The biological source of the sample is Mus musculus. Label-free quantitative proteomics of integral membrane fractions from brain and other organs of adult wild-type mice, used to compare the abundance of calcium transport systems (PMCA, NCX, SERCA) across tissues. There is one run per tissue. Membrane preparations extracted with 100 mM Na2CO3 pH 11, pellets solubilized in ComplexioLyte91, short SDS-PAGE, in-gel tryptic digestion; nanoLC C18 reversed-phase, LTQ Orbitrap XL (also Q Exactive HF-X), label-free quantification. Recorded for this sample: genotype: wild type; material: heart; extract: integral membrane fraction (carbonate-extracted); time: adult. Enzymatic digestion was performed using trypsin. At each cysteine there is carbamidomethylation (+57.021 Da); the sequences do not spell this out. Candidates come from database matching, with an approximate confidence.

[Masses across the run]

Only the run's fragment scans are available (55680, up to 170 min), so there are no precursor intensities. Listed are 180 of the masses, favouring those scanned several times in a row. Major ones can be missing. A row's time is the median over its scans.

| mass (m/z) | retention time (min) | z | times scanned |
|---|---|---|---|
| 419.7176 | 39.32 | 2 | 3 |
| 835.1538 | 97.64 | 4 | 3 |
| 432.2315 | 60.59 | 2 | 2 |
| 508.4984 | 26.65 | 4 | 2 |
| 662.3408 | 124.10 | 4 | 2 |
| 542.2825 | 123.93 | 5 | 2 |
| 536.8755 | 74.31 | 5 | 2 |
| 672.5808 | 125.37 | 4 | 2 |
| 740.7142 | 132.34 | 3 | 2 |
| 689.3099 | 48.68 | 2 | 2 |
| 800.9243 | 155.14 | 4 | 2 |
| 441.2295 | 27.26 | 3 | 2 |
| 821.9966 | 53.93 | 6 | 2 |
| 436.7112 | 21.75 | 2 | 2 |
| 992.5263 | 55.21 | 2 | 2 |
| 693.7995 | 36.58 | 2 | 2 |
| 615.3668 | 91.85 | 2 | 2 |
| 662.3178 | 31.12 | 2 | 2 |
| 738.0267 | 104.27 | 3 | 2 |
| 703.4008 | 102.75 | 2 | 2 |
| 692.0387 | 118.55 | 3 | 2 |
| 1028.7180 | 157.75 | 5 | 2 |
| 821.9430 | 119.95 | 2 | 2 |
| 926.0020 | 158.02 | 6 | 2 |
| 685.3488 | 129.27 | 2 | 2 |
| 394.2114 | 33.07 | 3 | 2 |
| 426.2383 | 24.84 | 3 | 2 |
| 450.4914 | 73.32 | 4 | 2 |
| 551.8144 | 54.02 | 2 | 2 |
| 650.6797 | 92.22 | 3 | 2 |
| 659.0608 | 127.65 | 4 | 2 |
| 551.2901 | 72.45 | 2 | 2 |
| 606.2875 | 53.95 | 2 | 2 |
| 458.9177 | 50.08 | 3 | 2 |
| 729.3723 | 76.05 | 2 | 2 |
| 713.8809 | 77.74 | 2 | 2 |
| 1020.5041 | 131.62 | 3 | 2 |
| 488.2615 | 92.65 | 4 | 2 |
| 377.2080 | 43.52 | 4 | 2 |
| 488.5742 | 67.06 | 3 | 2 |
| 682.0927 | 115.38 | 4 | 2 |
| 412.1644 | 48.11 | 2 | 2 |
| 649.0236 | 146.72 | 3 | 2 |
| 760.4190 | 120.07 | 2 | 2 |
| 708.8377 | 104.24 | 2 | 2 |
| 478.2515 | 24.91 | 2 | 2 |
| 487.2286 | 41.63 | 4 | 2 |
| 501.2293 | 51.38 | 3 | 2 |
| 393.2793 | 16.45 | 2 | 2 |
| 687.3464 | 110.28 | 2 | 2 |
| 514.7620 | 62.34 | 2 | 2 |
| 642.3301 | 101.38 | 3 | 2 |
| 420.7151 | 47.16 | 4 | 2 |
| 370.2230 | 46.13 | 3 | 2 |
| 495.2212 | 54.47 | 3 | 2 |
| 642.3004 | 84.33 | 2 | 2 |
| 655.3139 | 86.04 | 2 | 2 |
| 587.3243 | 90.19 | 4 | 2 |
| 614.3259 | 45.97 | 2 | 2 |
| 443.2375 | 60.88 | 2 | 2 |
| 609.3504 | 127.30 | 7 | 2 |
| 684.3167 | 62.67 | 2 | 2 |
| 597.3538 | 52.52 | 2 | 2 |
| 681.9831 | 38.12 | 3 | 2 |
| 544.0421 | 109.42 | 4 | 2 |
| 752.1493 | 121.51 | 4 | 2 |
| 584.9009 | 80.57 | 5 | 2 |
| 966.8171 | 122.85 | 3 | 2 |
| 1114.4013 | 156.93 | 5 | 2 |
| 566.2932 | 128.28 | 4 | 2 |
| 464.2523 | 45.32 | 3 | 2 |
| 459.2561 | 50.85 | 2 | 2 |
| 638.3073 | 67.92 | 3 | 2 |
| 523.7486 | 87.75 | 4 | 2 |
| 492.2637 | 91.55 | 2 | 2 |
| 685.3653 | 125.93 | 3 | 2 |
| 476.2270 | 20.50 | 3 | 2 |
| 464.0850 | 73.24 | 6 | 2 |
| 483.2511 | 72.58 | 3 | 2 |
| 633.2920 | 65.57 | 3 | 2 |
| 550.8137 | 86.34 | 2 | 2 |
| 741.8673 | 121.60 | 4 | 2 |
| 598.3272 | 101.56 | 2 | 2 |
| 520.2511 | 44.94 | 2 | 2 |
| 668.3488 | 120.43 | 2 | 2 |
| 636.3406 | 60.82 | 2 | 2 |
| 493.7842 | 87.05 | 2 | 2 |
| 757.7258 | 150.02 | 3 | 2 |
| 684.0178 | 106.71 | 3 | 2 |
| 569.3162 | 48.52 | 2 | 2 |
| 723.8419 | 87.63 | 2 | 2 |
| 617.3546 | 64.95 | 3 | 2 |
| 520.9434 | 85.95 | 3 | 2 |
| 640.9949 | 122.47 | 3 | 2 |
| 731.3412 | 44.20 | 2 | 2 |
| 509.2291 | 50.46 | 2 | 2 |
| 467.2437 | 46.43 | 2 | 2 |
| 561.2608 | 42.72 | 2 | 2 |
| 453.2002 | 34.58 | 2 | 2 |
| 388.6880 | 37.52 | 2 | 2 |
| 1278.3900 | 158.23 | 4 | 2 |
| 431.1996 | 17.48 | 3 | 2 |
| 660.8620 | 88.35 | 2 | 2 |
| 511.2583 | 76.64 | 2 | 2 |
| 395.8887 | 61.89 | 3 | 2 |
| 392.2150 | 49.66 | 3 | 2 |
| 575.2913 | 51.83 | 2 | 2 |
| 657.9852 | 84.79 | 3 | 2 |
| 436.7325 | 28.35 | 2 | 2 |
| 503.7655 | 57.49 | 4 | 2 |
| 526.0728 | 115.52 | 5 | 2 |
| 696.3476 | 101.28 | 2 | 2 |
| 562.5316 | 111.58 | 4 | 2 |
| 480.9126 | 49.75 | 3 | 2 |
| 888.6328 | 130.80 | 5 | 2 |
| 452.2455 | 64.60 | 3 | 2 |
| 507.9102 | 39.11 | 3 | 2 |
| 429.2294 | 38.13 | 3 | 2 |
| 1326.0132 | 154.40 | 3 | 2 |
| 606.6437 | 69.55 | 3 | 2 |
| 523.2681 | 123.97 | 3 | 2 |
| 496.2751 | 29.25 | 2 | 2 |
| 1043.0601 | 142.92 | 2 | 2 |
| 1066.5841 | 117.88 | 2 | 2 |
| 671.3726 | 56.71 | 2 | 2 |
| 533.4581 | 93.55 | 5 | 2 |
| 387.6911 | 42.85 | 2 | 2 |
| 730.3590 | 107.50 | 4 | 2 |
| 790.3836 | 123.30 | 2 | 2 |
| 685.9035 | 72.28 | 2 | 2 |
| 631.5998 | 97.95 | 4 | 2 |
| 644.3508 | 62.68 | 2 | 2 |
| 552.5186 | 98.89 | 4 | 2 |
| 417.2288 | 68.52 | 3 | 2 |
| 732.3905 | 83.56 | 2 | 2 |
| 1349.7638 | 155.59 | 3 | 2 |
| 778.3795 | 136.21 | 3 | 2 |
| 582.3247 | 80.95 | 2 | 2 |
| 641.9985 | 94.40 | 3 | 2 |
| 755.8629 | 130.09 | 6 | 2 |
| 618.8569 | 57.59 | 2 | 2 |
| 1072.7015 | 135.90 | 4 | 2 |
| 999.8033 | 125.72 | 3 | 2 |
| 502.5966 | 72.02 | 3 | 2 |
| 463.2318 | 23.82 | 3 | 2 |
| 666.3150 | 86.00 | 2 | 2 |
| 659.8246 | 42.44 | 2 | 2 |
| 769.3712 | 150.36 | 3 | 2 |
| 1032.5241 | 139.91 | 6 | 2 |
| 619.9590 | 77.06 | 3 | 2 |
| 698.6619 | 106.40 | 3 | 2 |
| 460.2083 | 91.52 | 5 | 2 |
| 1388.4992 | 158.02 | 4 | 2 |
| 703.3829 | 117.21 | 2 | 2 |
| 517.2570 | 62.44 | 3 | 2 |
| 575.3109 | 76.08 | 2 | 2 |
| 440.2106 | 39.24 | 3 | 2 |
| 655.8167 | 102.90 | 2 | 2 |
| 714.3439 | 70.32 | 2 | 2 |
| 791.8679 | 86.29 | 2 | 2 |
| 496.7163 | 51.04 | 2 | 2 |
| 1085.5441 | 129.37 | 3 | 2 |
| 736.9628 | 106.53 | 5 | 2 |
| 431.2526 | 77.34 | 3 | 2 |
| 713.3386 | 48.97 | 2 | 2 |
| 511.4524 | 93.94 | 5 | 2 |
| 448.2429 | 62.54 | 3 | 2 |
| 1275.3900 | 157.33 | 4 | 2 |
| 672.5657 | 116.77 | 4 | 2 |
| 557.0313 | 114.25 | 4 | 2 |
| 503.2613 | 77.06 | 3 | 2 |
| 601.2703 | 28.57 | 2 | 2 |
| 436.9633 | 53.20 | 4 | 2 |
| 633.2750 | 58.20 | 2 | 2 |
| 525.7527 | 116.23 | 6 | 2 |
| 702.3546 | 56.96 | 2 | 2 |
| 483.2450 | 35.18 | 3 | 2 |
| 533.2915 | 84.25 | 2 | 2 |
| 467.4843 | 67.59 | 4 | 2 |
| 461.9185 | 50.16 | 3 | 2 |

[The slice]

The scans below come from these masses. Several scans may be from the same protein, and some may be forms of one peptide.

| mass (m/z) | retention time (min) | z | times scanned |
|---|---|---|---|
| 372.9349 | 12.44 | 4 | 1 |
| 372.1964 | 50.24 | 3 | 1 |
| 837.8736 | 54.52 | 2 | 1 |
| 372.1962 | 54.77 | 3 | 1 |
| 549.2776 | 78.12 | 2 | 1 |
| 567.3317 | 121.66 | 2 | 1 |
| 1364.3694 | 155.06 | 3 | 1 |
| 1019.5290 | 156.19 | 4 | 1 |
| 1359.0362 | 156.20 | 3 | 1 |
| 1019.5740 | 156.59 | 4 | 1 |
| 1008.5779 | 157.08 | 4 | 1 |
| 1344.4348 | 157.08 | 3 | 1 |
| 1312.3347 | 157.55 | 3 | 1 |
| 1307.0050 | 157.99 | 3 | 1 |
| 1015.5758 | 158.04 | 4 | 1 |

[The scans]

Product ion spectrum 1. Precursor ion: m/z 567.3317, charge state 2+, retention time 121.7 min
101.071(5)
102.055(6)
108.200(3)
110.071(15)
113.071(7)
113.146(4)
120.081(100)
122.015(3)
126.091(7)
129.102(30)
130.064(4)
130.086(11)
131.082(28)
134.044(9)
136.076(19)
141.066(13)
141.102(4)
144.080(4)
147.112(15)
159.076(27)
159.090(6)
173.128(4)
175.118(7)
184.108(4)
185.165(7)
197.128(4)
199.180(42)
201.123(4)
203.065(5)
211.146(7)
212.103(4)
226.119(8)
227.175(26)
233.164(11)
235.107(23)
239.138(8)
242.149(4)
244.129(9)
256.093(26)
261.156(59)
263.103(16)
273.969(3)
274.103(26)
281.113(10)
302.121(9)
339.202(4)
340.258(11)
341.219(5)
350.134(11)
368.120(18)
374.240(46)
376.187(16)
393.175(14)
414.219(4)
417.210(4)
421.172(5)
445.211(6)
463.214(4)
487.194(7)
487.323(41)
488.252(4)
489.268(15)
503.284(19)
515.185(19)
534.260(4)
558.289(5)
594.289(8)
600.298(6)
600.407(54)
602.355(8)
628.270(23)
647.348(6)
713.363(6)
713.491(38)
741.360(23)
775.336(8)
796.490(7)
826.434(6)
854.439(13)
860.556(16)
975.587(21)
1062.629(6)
Marked peaks: y_1+ at 147.112, y_2+ at 261.156, y_3+ at 374.240, y_4+ at 487.323, y_5+ at 600.407, y_6+ at 713.491, y_7+ at 860.556, y_8+ at 975.587, y_9+ at 1062.629, b_2+ at 159.076, b_3+ at 274.103, b_4+ at 421.172, b_5+ at 534.260, b_6+ at 647.348, y_1-H2O+ at 129.102, y_1-NH3+ at 130.086, y_2-NH3+ at 244.129, b_2-H2O+ at 141.066, b_3-H2O+ at 256.093, a_2+ at 131.082, a_4+ at 393.175, int. LL-CO at 199.180, int. SD at 203.065, int. LL at 227.175, int. DF-CO at 235.107, int. DF at 263.103, int. LLL at 340.258, int. LLN at 341.219, int. SDF at 350.134, int. DFL at 376.187, int. DFLL at 489.268, imm. F at 120.081
Sequences that fit:
1. ASDFLLLLNK, probability 0.99
From: Protein XRP2 (Rp2, Q9EPK2)

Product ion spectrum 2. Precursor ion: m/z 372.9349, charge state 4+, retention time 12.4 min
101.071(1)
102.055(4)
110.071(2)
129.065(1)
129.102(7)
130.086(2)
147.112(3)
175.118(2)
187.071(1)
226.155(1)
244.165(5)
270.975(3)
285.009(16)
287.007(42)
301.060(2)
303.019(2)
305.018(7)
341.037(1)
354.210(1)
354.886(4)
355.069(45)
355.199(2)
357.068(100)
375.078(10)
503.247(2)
Marked peaks: y_1+ at 147.112, y_2+ at 244.165, y_1-H2O+ at 129.102, y_1-NH3+ at 130.086, y_2-H2O+ at 226.155, y_3-NH3+ at 355.199, imm. Q at 101.071, imm. E at 102.055
Sequences that fit:
1. KSEKAEGEEEQPK, probability 0.60
2. none of these, probability 0.40
From: Protein XRP2 (Rp2, Q9EPK2), if the peptide is right

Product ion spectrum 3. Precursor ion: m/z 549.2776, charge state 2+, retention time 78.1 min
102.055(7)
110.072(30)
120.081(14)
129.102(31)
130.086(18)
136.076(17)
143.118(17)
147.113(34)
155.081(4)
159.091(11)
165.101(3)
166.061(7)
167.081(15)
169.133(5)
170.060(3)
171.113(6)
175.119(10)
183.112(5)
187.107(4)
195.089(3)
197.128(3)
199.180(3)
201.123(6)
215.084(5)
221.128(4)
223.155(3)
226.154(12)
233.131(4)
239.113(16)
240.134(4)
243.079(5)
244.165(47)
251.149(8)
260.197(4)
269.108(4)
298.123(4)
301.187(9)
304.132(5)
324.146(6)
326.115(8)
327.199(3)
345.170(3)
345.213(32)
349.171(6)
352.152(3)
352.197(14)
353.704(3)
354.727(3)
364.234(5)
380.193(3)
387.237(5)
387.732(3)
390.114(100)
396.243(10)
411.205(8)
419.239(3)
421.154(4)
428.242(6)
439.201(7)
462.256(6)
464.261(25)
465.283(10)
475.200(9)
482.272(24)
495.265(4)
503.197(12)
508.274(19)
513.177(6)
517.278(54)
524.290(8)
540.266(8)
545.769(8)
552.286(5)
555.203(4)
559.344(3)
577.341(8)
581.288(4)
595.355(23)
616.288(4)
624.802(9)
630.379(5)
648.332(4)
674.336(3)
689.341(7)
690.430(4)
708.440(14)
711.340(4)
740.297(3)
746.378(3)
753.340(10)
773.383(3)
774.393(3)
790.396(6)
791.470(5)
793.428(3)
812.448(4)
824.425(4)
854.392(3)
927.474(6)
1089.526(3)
Marked peaks: y_1+ at 147.113, y_2+ at 244.165, y_3+ at 345.213, y_4+ at 482.272, y_5+ at 595.355, y_6+ at 708.440, y_6++ at 354.727, y_7++ at 428.242, b_2+ at 243.079, b_3+ at 390.114, b_4+ at 503.197, b_5+ at 616.288, b_6+ at 753.340, b_7+ at 854.392, y_1-H2O+ at 129.102, y_1-NH3+ at 130.086, y_2-H2O+ at 226.154, y_3-H2O+ at 327.199, y_4-H2O+ at 464.261, y_5-H2O+ at 577.341, y_6-H2O+ at 690.430, y_7-CH4SO++ at 396.243, y_7-H2O++ at 419.239, b_3-CH4SO+ at 326.115, b_4-CH4SO+ at 439.201, b_5-CH4SO+ at 552.286, b_6-CH4SO+ at 689.341, b_7-CH4SO+ at 790.396, a_2+ at 215.084, precursor-CH4SO++ at 517.278, precursor-H2O++ at 540.266, int. IH-CO at 223.155, int. HT at 239.113, int. IH at 251.149, int. IHT at 352.197, int. LIH at 364.234, int. LIHT at 465.283, imm. H at 110.072
Sequences that fit:
1. [Gln->pyro-Glu]-QMM[Oxidation]LIHTPK, probability 0.99
From: ATP synthase F(0) complex subunit a (Mtatp6, P00848)

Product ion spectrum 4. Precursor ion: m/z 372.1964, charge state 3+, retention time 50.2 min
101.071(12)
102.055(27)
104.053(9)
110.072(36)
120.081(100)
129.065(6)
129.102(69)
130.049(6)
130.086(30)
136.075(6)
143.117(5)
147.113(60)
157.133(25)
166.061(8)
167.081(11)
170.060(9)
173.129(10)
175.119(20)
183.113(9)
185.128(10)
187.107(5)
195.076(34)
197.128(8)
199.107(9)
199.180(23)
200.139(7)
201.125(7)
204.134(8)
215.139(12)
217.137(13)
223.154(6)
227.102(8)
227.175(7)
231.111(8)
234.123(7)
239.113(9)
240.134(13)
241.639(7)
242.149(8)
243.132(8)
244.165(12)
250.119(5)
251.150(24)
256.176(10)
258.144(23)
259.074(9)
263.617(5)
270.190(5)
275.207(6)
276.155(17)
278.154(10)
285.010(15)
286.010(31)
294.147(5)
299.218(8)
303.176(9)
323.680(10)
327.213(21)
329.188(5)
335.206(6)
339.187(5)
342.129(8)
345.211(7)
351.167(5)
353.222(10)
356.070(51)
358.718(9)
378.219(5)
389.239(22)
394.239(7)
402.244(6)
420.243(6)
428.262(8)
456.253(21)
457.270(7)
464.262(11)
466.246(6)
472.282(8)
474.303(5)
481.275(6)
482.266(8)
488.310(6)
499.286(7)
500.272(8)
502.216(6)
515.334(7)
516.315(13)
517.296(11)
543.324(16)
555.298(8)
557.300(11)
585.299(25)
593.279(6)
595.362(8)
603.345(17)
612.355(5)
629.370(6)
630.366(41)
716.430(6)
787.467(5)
Against scan 3, this peptide measures about 17.03 Da heavier. The peaks in common include that scan's y_1+, y_2+ and y_3+.
Marked peaks: y_1+ at 147.113, y_2+ at 244.165, y_3+ at 345.211, y_4++ at 241.639, y_7++ at 420.243, y_1-H2O+ at 129.102, y_1-NH3+ at 130.086, y_4-H2O+ at 464.262, b_2-NH3+ at 259.074, b_4-H2O+ at 502.216, a_1+ at 101.071, imm. M at 104.053, imm. H at 110.072
Sequences that fit:
1. QM[Oxidation]MLIHTPK, probability 0.90
2. QMM[Oxidation]LIHTPK, probability 0.05
The fragments leave the site open.
From: ATP synthase F(0) complex subunit a (Mtatp6, P00848)
Looks chimeric with: RVAEELALEQAKK (4+), giving b_2+ at 256.176, y_2+ at 275.207, b_3+ at 327.213, b_4+ at 456.253, y_4+ at 474.303, b_5+ at 585.299, y_5+ at 603.345, y_6+ at 716.430, y_7+ at 787.467

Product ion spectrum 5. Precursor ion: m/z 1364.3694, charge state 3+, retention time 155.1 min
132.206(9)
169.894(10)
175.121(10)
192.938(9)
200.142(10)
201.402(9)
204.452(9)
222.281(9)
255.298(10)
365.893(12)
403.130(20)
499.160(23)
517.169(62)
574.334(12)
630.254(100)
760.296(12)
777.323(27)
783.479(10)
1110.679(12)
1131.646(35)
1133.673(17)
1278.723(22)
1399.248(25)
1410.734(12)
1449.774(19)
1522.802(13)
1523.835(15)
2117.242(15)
Marked peaks: y_1+ at 175.121, y_5+ at 574.334, y_10+ at 1131.646, y_11+ at 1278.723, b_3+ at 403.130, b_4+ at 517.169, b_5+ at 630.254, b_6+ at 777.323, b_4-H2O+ at 499.160, b_6-NH3+ at 760.296
Sequences that fit:
1. [Formyl]-MNENLFASFITPTMMGFPIVVAIIM[Oxidation]FPSILFPSSKR, probability 0.10
2. [Formyl]-MNENLFASFITPTMM[Oxidation]GFPIVVAIIMFPSILFPSSKR, probability 0.10
3. [Formyl]-MNENLFASFITPTM[Oxidation]MGFPIVVAIIMFPSILFPSSKR, probability 0.10
4. none of these, probability 0.70
The fragments leave the site open.
From: ATP synthase F(0) complex subunit a (Mtatp6, P00848), if the peptide is right

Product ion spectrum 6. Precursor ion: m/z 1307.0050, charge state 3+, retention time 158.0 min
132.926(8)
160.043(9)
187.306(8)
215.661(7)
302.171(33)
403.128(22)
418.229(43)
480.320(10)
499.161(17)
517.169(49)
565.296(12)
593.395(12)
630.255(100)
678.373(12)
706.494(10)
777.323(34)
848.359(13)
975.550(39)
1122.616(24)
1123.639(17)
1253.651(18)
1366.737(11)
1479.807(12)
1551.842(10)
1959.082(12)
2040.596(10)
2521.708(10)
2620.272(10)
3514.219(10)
Marked peaks: y_4+ at 418.229, y_5+ at 565.296, y_6+ at 678.373, y_9+ at 975.550, y_10+ at 1122.616, y_11+ at 1253.651, y_12+ at 1366.737, b_1+ at 160.043, b_3+ at 403.128, b_4+ at 517.169, b_5+ at 630.255, b_6+ at 777.323, b_7+ at 848.359, b_4-H2O+ at 499.161, int. PIVVA at 480.320
Sequences that fit:
1. [Formyl]-MNENLFASFITPTMMGFPIVVAIIMFPSILFPSSK, probability 0.40
2. none of these, probability 0.60
From: ATP synthase F(0) complex subunit a (Mtatp6, P00848), if the peptide is right

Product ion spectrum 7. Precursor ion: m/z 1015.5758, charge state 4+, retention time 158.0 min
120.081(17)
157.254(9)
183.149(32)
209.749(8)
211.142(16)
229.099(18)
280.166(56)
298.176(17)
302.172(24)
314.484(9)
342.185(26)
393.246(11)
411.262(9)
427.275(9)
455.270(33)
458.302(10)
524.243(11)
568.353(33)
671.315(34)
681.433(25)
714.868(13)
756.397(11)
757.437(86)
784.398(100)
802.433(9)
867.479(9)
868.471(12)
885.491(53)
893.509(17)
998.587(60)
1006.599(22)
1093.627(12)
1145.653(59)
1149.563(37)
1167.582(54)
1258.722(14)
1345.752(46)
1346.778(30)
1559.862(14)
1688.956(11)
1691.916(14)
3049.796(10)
Marked peaks: y_4+ at 458.302, y_7+ at 757.437, y_8+ at 885.491, y_9+ at 998.587, y_10+ at 1145.653, y_11+ at 1258.722, y_12+ at 1345.752, y_15+ at 1688.956, b_5+ at 524.243, b_6+ at 671.315, b_7+ at 784.398, b_11+ at 1167.582, y_8-NH3+ at 868.471, b_11-H2O+ at 1149.563, b_31-NH3++ at 1691.916, a_7+ at 756.397, int. LP-CO at 183.149, int. LP at 211.142, int. PM at 229.099, int. PIS-H2O at 280.166, int. PIS at 298.176, int. TIS at 302.172, int. IPM at 342.185, int. PISL at 411.262, int. LIPM at 455.270, int. PMLII at 568.353, int. PMLIII at 681.433, imm. F at 120.081
Sequences that fit:
1. S[Formyl]SLAHFLPQGTPISLIPMLIIIETISLFIQPMALAVR, probability 0.15
2. SS[Formyl]LAHFLPQGTPISLIPMLIIIETISLFIQPMALAVR, probability 0.15
3. [Formyl]-SSLAHFLPQGTPISLIPMLIIIETISLFIQPMALAVR, probability 0.05
4. none of these, probability 0.65
The fragments leave the site open.
From: ATP synthase F(0) complex subunit a (Mtatp6, P00848), if the peptide is right

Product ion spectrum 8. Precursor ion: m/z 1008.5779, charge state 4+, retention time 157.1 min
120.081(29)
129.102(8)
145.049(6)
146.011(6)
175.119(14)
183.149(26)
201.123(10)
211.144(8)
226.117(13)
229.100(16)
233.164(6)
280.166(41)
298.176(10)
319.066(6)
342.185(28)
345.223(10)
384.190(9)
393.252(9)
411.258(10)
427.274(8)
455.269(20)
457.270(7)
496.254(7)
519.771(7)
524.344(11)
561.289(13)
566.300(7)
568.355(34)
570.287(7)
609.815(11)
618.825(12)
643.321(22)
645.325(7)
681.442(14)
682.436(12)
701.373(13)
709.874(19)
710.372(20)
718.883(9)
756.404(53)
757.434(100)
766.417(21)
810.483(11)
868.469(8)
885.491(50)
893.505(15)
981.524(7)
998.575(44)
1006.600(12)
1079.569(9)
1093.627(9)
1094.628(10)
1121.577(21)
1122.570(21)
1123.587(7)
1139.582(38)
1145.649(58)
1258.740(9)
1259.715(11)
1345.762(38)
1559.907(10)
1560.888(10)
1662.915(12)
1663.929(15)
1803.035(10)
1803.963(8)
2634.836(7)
Marked peaks: y_1+ at 175.119, y_3+ at 345.223, y_7+ at 757.434, y_8+ at 885.491, y_9+ at 998.575, y_10+ at 1145.649, y_11+ at 1258.740, y_12+ at 1345.762, y_14+ at 1559.907, b_5+ at 496.254, b_6+ at 643.321, b_7+ at 756.404, b_9+ at 981.524, b_10++ at 519.771, b_11+ at 1139.582, b_11++ at 570.287, b_12++ at 618.825, b_14++ at 718.883, b_16+ at 1662.915, y_8-NH3+ at 868.469, b_11-H2O+ at 1121.577, b_11-NH3+ at 1122.570, b_11-H2O++ at 561.289, b_12-H2O++ at 609.815, b_14-H2O++ at 709.874, b_14-NH3++ at 710.372, b_15-H2O++ at 766.417, int. LP-CO at 183.149, int. SL at 201.123, int. LP at 211.144, int. PQ at 226.117, int. PM at 229.100, int. PIS-H2O at 280.166, int. PIS at 298.176, int. IPM at 342.185, int. PQGT at 384.190, int. PISL at 411.258, int. LIPM at 455.269, int. PISLI at 524.344, int. PMLII at 568.355, imm. F at 120.081, b_16+ isotope at 1663.929
Sequences that fit:
1. SSLAHFLPQGTPISLIPMLIIIETISLFIQPMALAVR, probability 0.99
From: ATP synthase F(0) complex subunit a (Mtatp6, P00848)

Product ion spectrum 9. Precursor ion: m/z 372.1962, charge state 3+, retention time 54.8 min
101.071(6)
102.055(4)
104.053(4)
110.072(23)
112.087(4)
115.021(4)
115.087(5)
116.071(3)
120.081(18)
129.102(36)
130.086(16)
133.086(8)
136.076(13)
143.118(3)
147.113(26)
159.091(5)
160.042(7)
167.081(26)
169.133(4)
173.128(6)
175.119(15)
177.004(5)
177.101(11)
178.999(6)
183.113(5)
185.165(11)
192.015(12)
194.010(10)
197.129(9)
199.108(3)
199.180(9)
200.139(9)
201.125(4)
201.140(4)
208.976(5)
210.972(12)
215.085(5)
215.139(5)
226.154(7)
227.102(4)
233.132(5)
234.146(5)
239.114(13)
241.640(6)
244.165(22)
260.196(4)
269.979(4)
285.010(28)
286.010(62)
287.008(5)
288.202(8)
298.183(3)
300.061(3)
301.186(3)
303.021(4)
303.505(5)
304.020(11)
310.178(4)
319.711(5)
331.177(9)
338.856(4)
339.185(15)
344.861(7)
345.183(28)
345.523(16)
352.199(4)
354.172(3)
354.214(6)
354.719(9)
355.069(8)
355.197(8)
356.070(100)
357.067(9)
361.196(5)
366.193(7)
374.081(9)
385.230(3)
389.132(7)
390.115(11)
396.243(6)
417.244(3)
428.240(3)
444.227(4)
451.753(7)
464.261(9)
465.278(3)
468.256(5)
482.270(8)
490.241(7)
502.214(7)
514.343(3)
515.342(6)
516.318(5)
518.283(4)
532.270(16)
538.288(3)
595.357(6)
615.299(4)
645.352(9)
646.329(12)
The same precursor as scan 4, but 5 min later. A modification may sit on another residue here, which would move the fragments between the two sites. Recurring here: scan 4's y_1+, y_2+ and y_4++.
Marked peaks: y_1+ at 147.113, y_2+ at 244.165, y_4+ at 482.270, y_4++ at 241.640, y_5+ at 595.357, y_5++ at 298.183, y_6++ at 354.719, y_7++ at 428.240, y_1-H2O+ at 129.102, y_1-NH3+ at 130.086, y_2-H2O+ at 226.154, y_4-H2O+ at 464.261, y_7-CH4SO++ at 396.243, b_3-H2O+ at 389.132, b_3-NH3+ at 390.115, b_4-H2O+ at 502.214, b_5-H2O+ at 615.299, a_1+ at 101.071, precursor-H2O+++ at 366.193, imm. M at 104.053, imm. H at 110.072
Sequences that fit:
1. QMM[Oxidation]LIHTPK, probability 0.95
2. QM[Oxidation]MLIHTPK, probability 0.05
The fragments leave the site open.
From: ATP synthase F(0) complex subunit a (Mtatp6, P00848)

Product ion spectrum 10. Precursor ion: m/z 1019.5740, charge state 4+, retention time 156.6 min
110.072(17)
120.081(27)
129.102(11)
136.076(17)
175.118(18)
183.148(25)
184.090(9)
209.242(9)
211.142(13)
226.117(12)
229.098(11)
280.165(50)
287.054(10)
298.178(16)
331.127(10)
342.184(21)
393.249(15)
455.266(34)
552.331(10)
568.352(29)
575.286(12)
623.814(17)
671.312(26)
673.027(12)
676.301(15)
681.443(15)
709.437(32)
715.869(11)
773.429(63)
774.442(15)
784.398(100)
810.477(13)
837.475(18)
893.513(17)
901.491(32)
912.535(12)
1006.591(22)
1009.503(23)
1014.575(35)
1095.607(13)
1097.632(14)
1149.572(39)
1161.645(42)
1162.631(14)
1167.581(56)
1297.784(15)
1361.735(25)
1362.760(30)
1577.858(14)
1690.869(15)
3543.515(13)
Marked peaks: y_1+ at 175.118, y_7+ at 773.429, y_8+ at 901.491, y_9+ at 1014.575, y_10+ at 1161.645, b_6+ at 671.312, b_7+ at 784.398, b_9+ at 1009.503, b_11+ at 1167.581, y_7-CH4SO+ at 709.437, b_11-H2O+ at 1149.572, b_11-H2O++ at 575.286, b_12-H2O++ at 623.814, int. LP-CO at 183.148, int. LP at 211.142, int. PQ at 226.117, int. PM at 229.098, int. PIS-H2O at 280.165, int. PIS at 298.178, int. IPM at 342.184, int. LIPM at 455.266, int. PMLII at 568.352, imm. H at 110.072, imm. F at 120.081
Sequences that fit:
1. S[Formyl]SLAHFLPQGTPISLIPMLIIIETISLFIQPM[Oxidation]ALAVR, probability 0.10
2. SS[Formyl]LAHFLPQGTPISLIPMLIIIETISLFIQPM[Oxidation]ALAVR, probability 0.10
3. [Formyl]-SSLAHFLPQGTPISLIPMLIIIETISLFIQPM[Oxidation]ALAVR, probability 0.10
4. none of these, probability 0.70
The fragments leave the site open.
From: ATP synthase F(0) complex subunit a (Mtatp6, P00848), if the peptide is right

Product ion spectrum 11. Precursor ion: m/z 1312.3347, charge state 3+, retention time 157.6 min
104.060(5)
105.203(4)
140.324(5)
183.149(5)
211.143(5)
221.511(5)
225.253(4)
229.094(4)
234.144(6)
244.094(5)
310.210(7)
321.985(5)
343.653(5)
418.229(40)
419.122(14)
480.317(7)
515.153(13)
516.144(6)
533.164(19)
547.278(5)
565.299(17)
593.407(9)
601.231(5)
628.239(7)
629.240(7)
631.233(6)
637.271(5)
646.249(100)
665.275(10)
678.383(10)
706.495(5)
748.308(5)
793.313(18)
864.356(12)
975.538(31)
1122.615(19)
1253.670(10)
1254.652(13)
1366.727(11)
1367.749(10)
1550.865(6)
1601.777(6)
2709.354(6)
Marked peaks: y_2+ at 234.144, y_4+ at 418.229, y_5+ at 565.299, y_6+ at 678.383, y_9+ at 975.538, y_10+ at 1122.615, y_11+ at 1253.670, y_12+ at 1366.727, y_14+ at 1550.865, b_3+ at 419.122, b_4+ at 533.164, b_5+ at 646.249, b_6+ at 793.313, b_7+ at 864.356, y_5-H2O+ at 547.278, b_4-H2O+ at 515.153, b_4-NH3+ at 516.144, b_5-H2O+ at 628.239, int. PI-CO at 183.149, int. PI at 211.143, int. NE at 244.094, int. PIV at 310.210, int. PIVVA at 480.317, int. PTMMGF at 665.275
Sequences that fit:
1. [Formyl]-M[Oxidation]NENLFASFITPTMMGFPIVVAIIMFPSILFPSSK, probability 0.40
2. none of these, probability 0.60
From: ATP synthase F(0) complex subunit a (Mtatp6, P00848), if the peptide is right

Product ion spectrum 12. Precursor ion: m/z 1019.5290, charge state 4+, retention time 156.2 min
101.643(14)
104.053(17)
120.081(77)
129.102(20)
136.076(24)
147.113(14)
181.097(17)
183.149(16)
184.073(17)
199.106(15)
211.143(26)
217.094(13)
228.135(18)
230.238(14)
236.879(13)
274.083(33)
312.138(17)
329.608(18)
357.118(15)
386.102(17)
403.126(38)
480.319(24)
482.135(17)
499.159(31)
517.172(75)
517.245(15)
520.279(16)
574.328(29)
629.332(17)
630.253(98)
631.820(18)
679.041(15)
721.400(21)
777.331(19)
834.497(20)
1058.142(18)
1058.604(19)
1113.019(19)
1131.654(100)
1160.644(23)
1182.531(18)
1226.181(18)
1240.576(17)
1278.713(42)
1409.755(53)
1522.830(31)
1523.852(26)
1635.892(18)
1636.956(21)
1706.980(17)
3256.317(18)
Marked peaks: y_5+ at 574.328, y_6+ at 721.400, y_7+ at 834.497, y_10+ at 1131.654, y_11+ at 1278.713, y_12+ at 1409.755, y_13+ at 1522.830, y_15+ at 1706.980, y_19++ at 1058.142, b_2+ at 274.083, b_3+ at 403.126, b_4+ at 517.172, b_5+ at 630.253, b_6+ at 777.331, b_3-NH3+ at 386.102, b_4-H2O+ at 499.159, int. TP-H2O at 181.097, int. PI-CO at 183.149, int. TP at 199.106, int. PI at 211.143, int. NL at 228.135, int. PIVVA at 480.319, imm. M at 104.053, imm. F at 120.081
Sequences that fit:
1. [Formyl]-MNENLFASFITPTMMGFPIVVAIIMFPSILFPSSKR, probability 0.40
2. none of these, probability 0.60
From: ATP synthase F(0) complex subunit a (Mtatp6, P00848), if the peptide is right

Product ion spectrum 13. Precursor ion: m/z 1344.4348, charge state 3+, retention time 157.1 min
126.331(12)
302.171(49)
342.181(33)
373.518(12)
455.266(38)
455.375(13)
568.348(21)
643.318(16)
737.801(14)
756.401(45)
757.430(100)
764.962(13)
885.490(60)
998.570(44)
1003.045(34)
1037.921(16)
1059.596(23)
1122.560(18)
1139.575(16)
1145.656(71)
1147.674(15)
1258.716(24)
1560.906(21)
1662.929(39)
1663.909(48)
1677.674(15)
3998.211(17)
Same neutral mass as scan 8, in a different charge state and at about the same time. Shared peaks include scan 8's b_7+, b_11+, b_16+, y_7+, y_8+, y_9+, y_10+ and y_11+.
Marked peaks: y_7+ at 757.430, y_8+ at 885.490, y_9+ at 998.570, y_10+ at 1145.656, y_11+ at 1258.716, b_6+ at 643.318, b_7+ at 756.401, b_11+ at 1139.575, b_16+ at 1662.929, b_11-NH3+ at 1122.560, int. TIS at 302.171, int. IPM at 342.181, int. LIPM at 455.266, int. PMLII at 568.348
Sequences that fit:
1. SSLAHFLPQGTPISLIPMLIIIETISLFIQPMALAVR, probability 0.90
From: ATP synthase F(0) complex subunit a (Mtatp6, P00848)

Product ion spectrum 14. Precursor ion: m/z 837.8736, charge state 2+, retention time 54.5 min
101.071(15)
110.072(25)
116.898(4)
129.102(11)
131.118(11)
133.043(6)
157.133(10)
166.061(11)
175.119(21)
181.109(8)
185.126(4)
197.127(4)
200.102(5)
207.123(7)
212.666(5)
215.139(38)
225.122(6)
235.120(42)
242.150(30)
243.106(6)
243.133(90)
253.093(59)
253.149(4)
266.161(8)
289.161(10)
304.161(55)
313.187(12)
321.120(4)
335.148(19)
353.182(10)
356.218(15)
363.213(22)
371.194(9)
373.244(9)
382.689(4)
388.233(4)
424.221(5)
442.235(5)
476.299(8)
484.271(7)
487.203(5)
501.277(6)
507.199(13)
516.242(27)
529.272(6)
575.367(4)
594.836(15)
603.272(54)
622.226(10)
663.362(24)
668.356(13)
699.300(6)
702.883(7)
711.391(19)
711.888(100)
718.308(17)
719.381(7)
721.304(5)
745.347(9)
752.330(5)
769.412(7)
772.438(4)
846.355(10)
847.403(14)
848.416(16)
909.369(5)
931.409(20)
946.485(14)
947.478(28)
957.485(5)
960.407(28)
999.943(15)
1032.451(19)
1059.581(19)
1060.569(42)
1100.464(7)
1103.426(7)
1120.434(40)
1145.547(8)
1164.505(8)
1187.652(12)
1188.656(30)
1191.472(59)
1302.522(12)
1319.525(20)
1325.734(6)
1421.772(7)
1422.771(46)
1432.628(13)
Marked peaks: y_1+ at 175.119, y_2+ at 304.161, y_4+ at 516.242, y_5+ at 603.272, y_6+ at 718.308, y_7+ at 846.355, y_8+ at 960.407, y_9+ at 1120.434, y_10+ at 1191.472, y_11+ at 1319.525, y_12+ at 1432.628, b_2+ at 243.133, b_3+ at 356.218, b_4+ at 484.271, b_2-H2O+ at 225.122, a_2+ at 215.139, int. LQA at 313.187, int. ELQ-H2O at 353.182, int. ELQ at 371.194, imm. Q at 101.071, imm. C(cam) at 133.043
Sequences that fit:
1. IELQACNQDSPDER, probability 0.99
From: Insulin receptor (Insr, P15208)
Looks chimeric with: HDPHKLVEGCLVGGR (2+), giving b_2+ at 253.093, y_3+ at 289.161, y_4+ at 388.233, b_4+ at 487.203, y_8+ at 847.403, y_11+ at 1187.652, y_13+ at 1421.772

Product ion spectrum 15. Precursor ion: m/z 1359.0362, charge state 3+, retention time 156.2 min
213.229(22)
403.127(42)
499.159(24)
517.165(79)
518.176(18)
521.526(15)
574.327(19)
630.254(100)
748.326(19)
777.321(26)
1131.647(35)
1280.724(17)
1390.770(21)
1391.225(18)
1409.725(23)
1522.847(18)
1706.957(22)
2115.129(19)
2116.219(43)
Marked peaks: y_5+ at 574.327, y_10+ at 1131.647, y_13+ at 1522.847, y_15+ at 1706.957, b_3+ at 403.127, b_4+ at 517.165, b_5+ at 630.254, b_6+ at 777.321, b_4-H2O+ at 499.159
Sequences that fit:
1. [Formyl]-MNENLFASFITPTMMGFPIVVAIIMFPSILFPSSKR, probability 0.40
2. none of these, probability 0.60
From: ATP synthase F(0) complex subunit a (Mtatp6, P00848), if the peptide is right

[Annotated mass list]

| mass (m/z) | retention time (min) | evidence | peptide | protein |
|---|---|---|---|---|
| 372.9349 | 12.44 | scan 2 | KSEKAEGEEEQPK (uncertain) | Rp2, if the peptide is right |
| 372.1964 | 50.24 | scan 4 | QM[Oxidation]MLIHTPK (site uncertain) | Mtatp6 |
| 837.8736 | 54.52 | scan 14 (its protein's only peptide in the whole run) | IELQACNQDSPDER | Insr (rests on one peptide) |
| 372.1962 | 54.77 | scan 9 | QMM[Oxidation]LIHTPK (site uncertain) | Mtatp6 |
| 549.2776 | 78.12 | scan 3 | [Gln->pyro-Glu]-QMM[Oxidation]LIHTPK | Mtatp6 |
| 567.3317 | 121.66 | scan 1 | ASDFLLLLNK | Rp2 |
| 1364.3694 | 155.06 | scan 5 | [Formyl]-MNENLFASFITPTMMGFPIVVAIIM[Oxidation]FPSILFPSSKR (only a guess) | Mtatp6, if the peptide is right |
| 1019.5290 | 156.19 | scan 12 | [Formyl]-MNENLFASFITPTMMGFPIVVAIIMFPSILFPSSKR (only a guess) | Mtatp6, if the peptide is right |
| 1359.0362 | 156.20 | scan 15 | [Formyl]-MNENLFASFITPTMMGFPIVVAIIMFPSILFPSSKR (only a guess) | Mtatp6, if the peptide is right |
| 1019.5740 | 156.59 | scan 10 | S[Formyl]SLAHFLPQGTPISLIPMLIIIETISLFIQPM[Oxidation]ALAVR (only a guess) | Mtatp6, if the peptide is right |
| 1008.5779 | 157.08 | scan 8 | SSLAHFLPQGTPISLIPMLIIIETISLFIQPMALAVR | Mtatp6 |
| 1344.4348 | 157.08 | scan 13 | SSLAHFLPQGTPISLIPMLIIIETISLFIQPMALAVR | Mtatp6 |
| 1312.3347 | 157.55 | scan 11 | [Formyl]-M[Oxidation]NENLFASFITPTMMGFPIVVAIIMFPSILFPSSK (only a guess) | Mtatp6, if the peptide is right |
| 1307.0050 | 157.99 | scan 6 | [Formyl]-MNENLFASFITPTMMGFPIVVAIIMFPSILFPSSK (only a guess) | Mtatp6, if the peptide is right |
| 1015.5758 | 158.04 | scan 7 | S[Formyl]SLAHFLPQGTPISLIPMLIIIETISLFIQPMALAVR (only a guess) | Mtatp6, if the peptide is right |

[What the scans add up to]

- Scans 3, 4, 8, 9 and 13: 2 peptides of ATP synthase F(0) complex subunit a (Mtatp6, P00848). These scans cover residues 56-64 and 123-159 of its 226 residues. Scans 5, 6, 7, 10, 11, 12 and 15 may belong here too.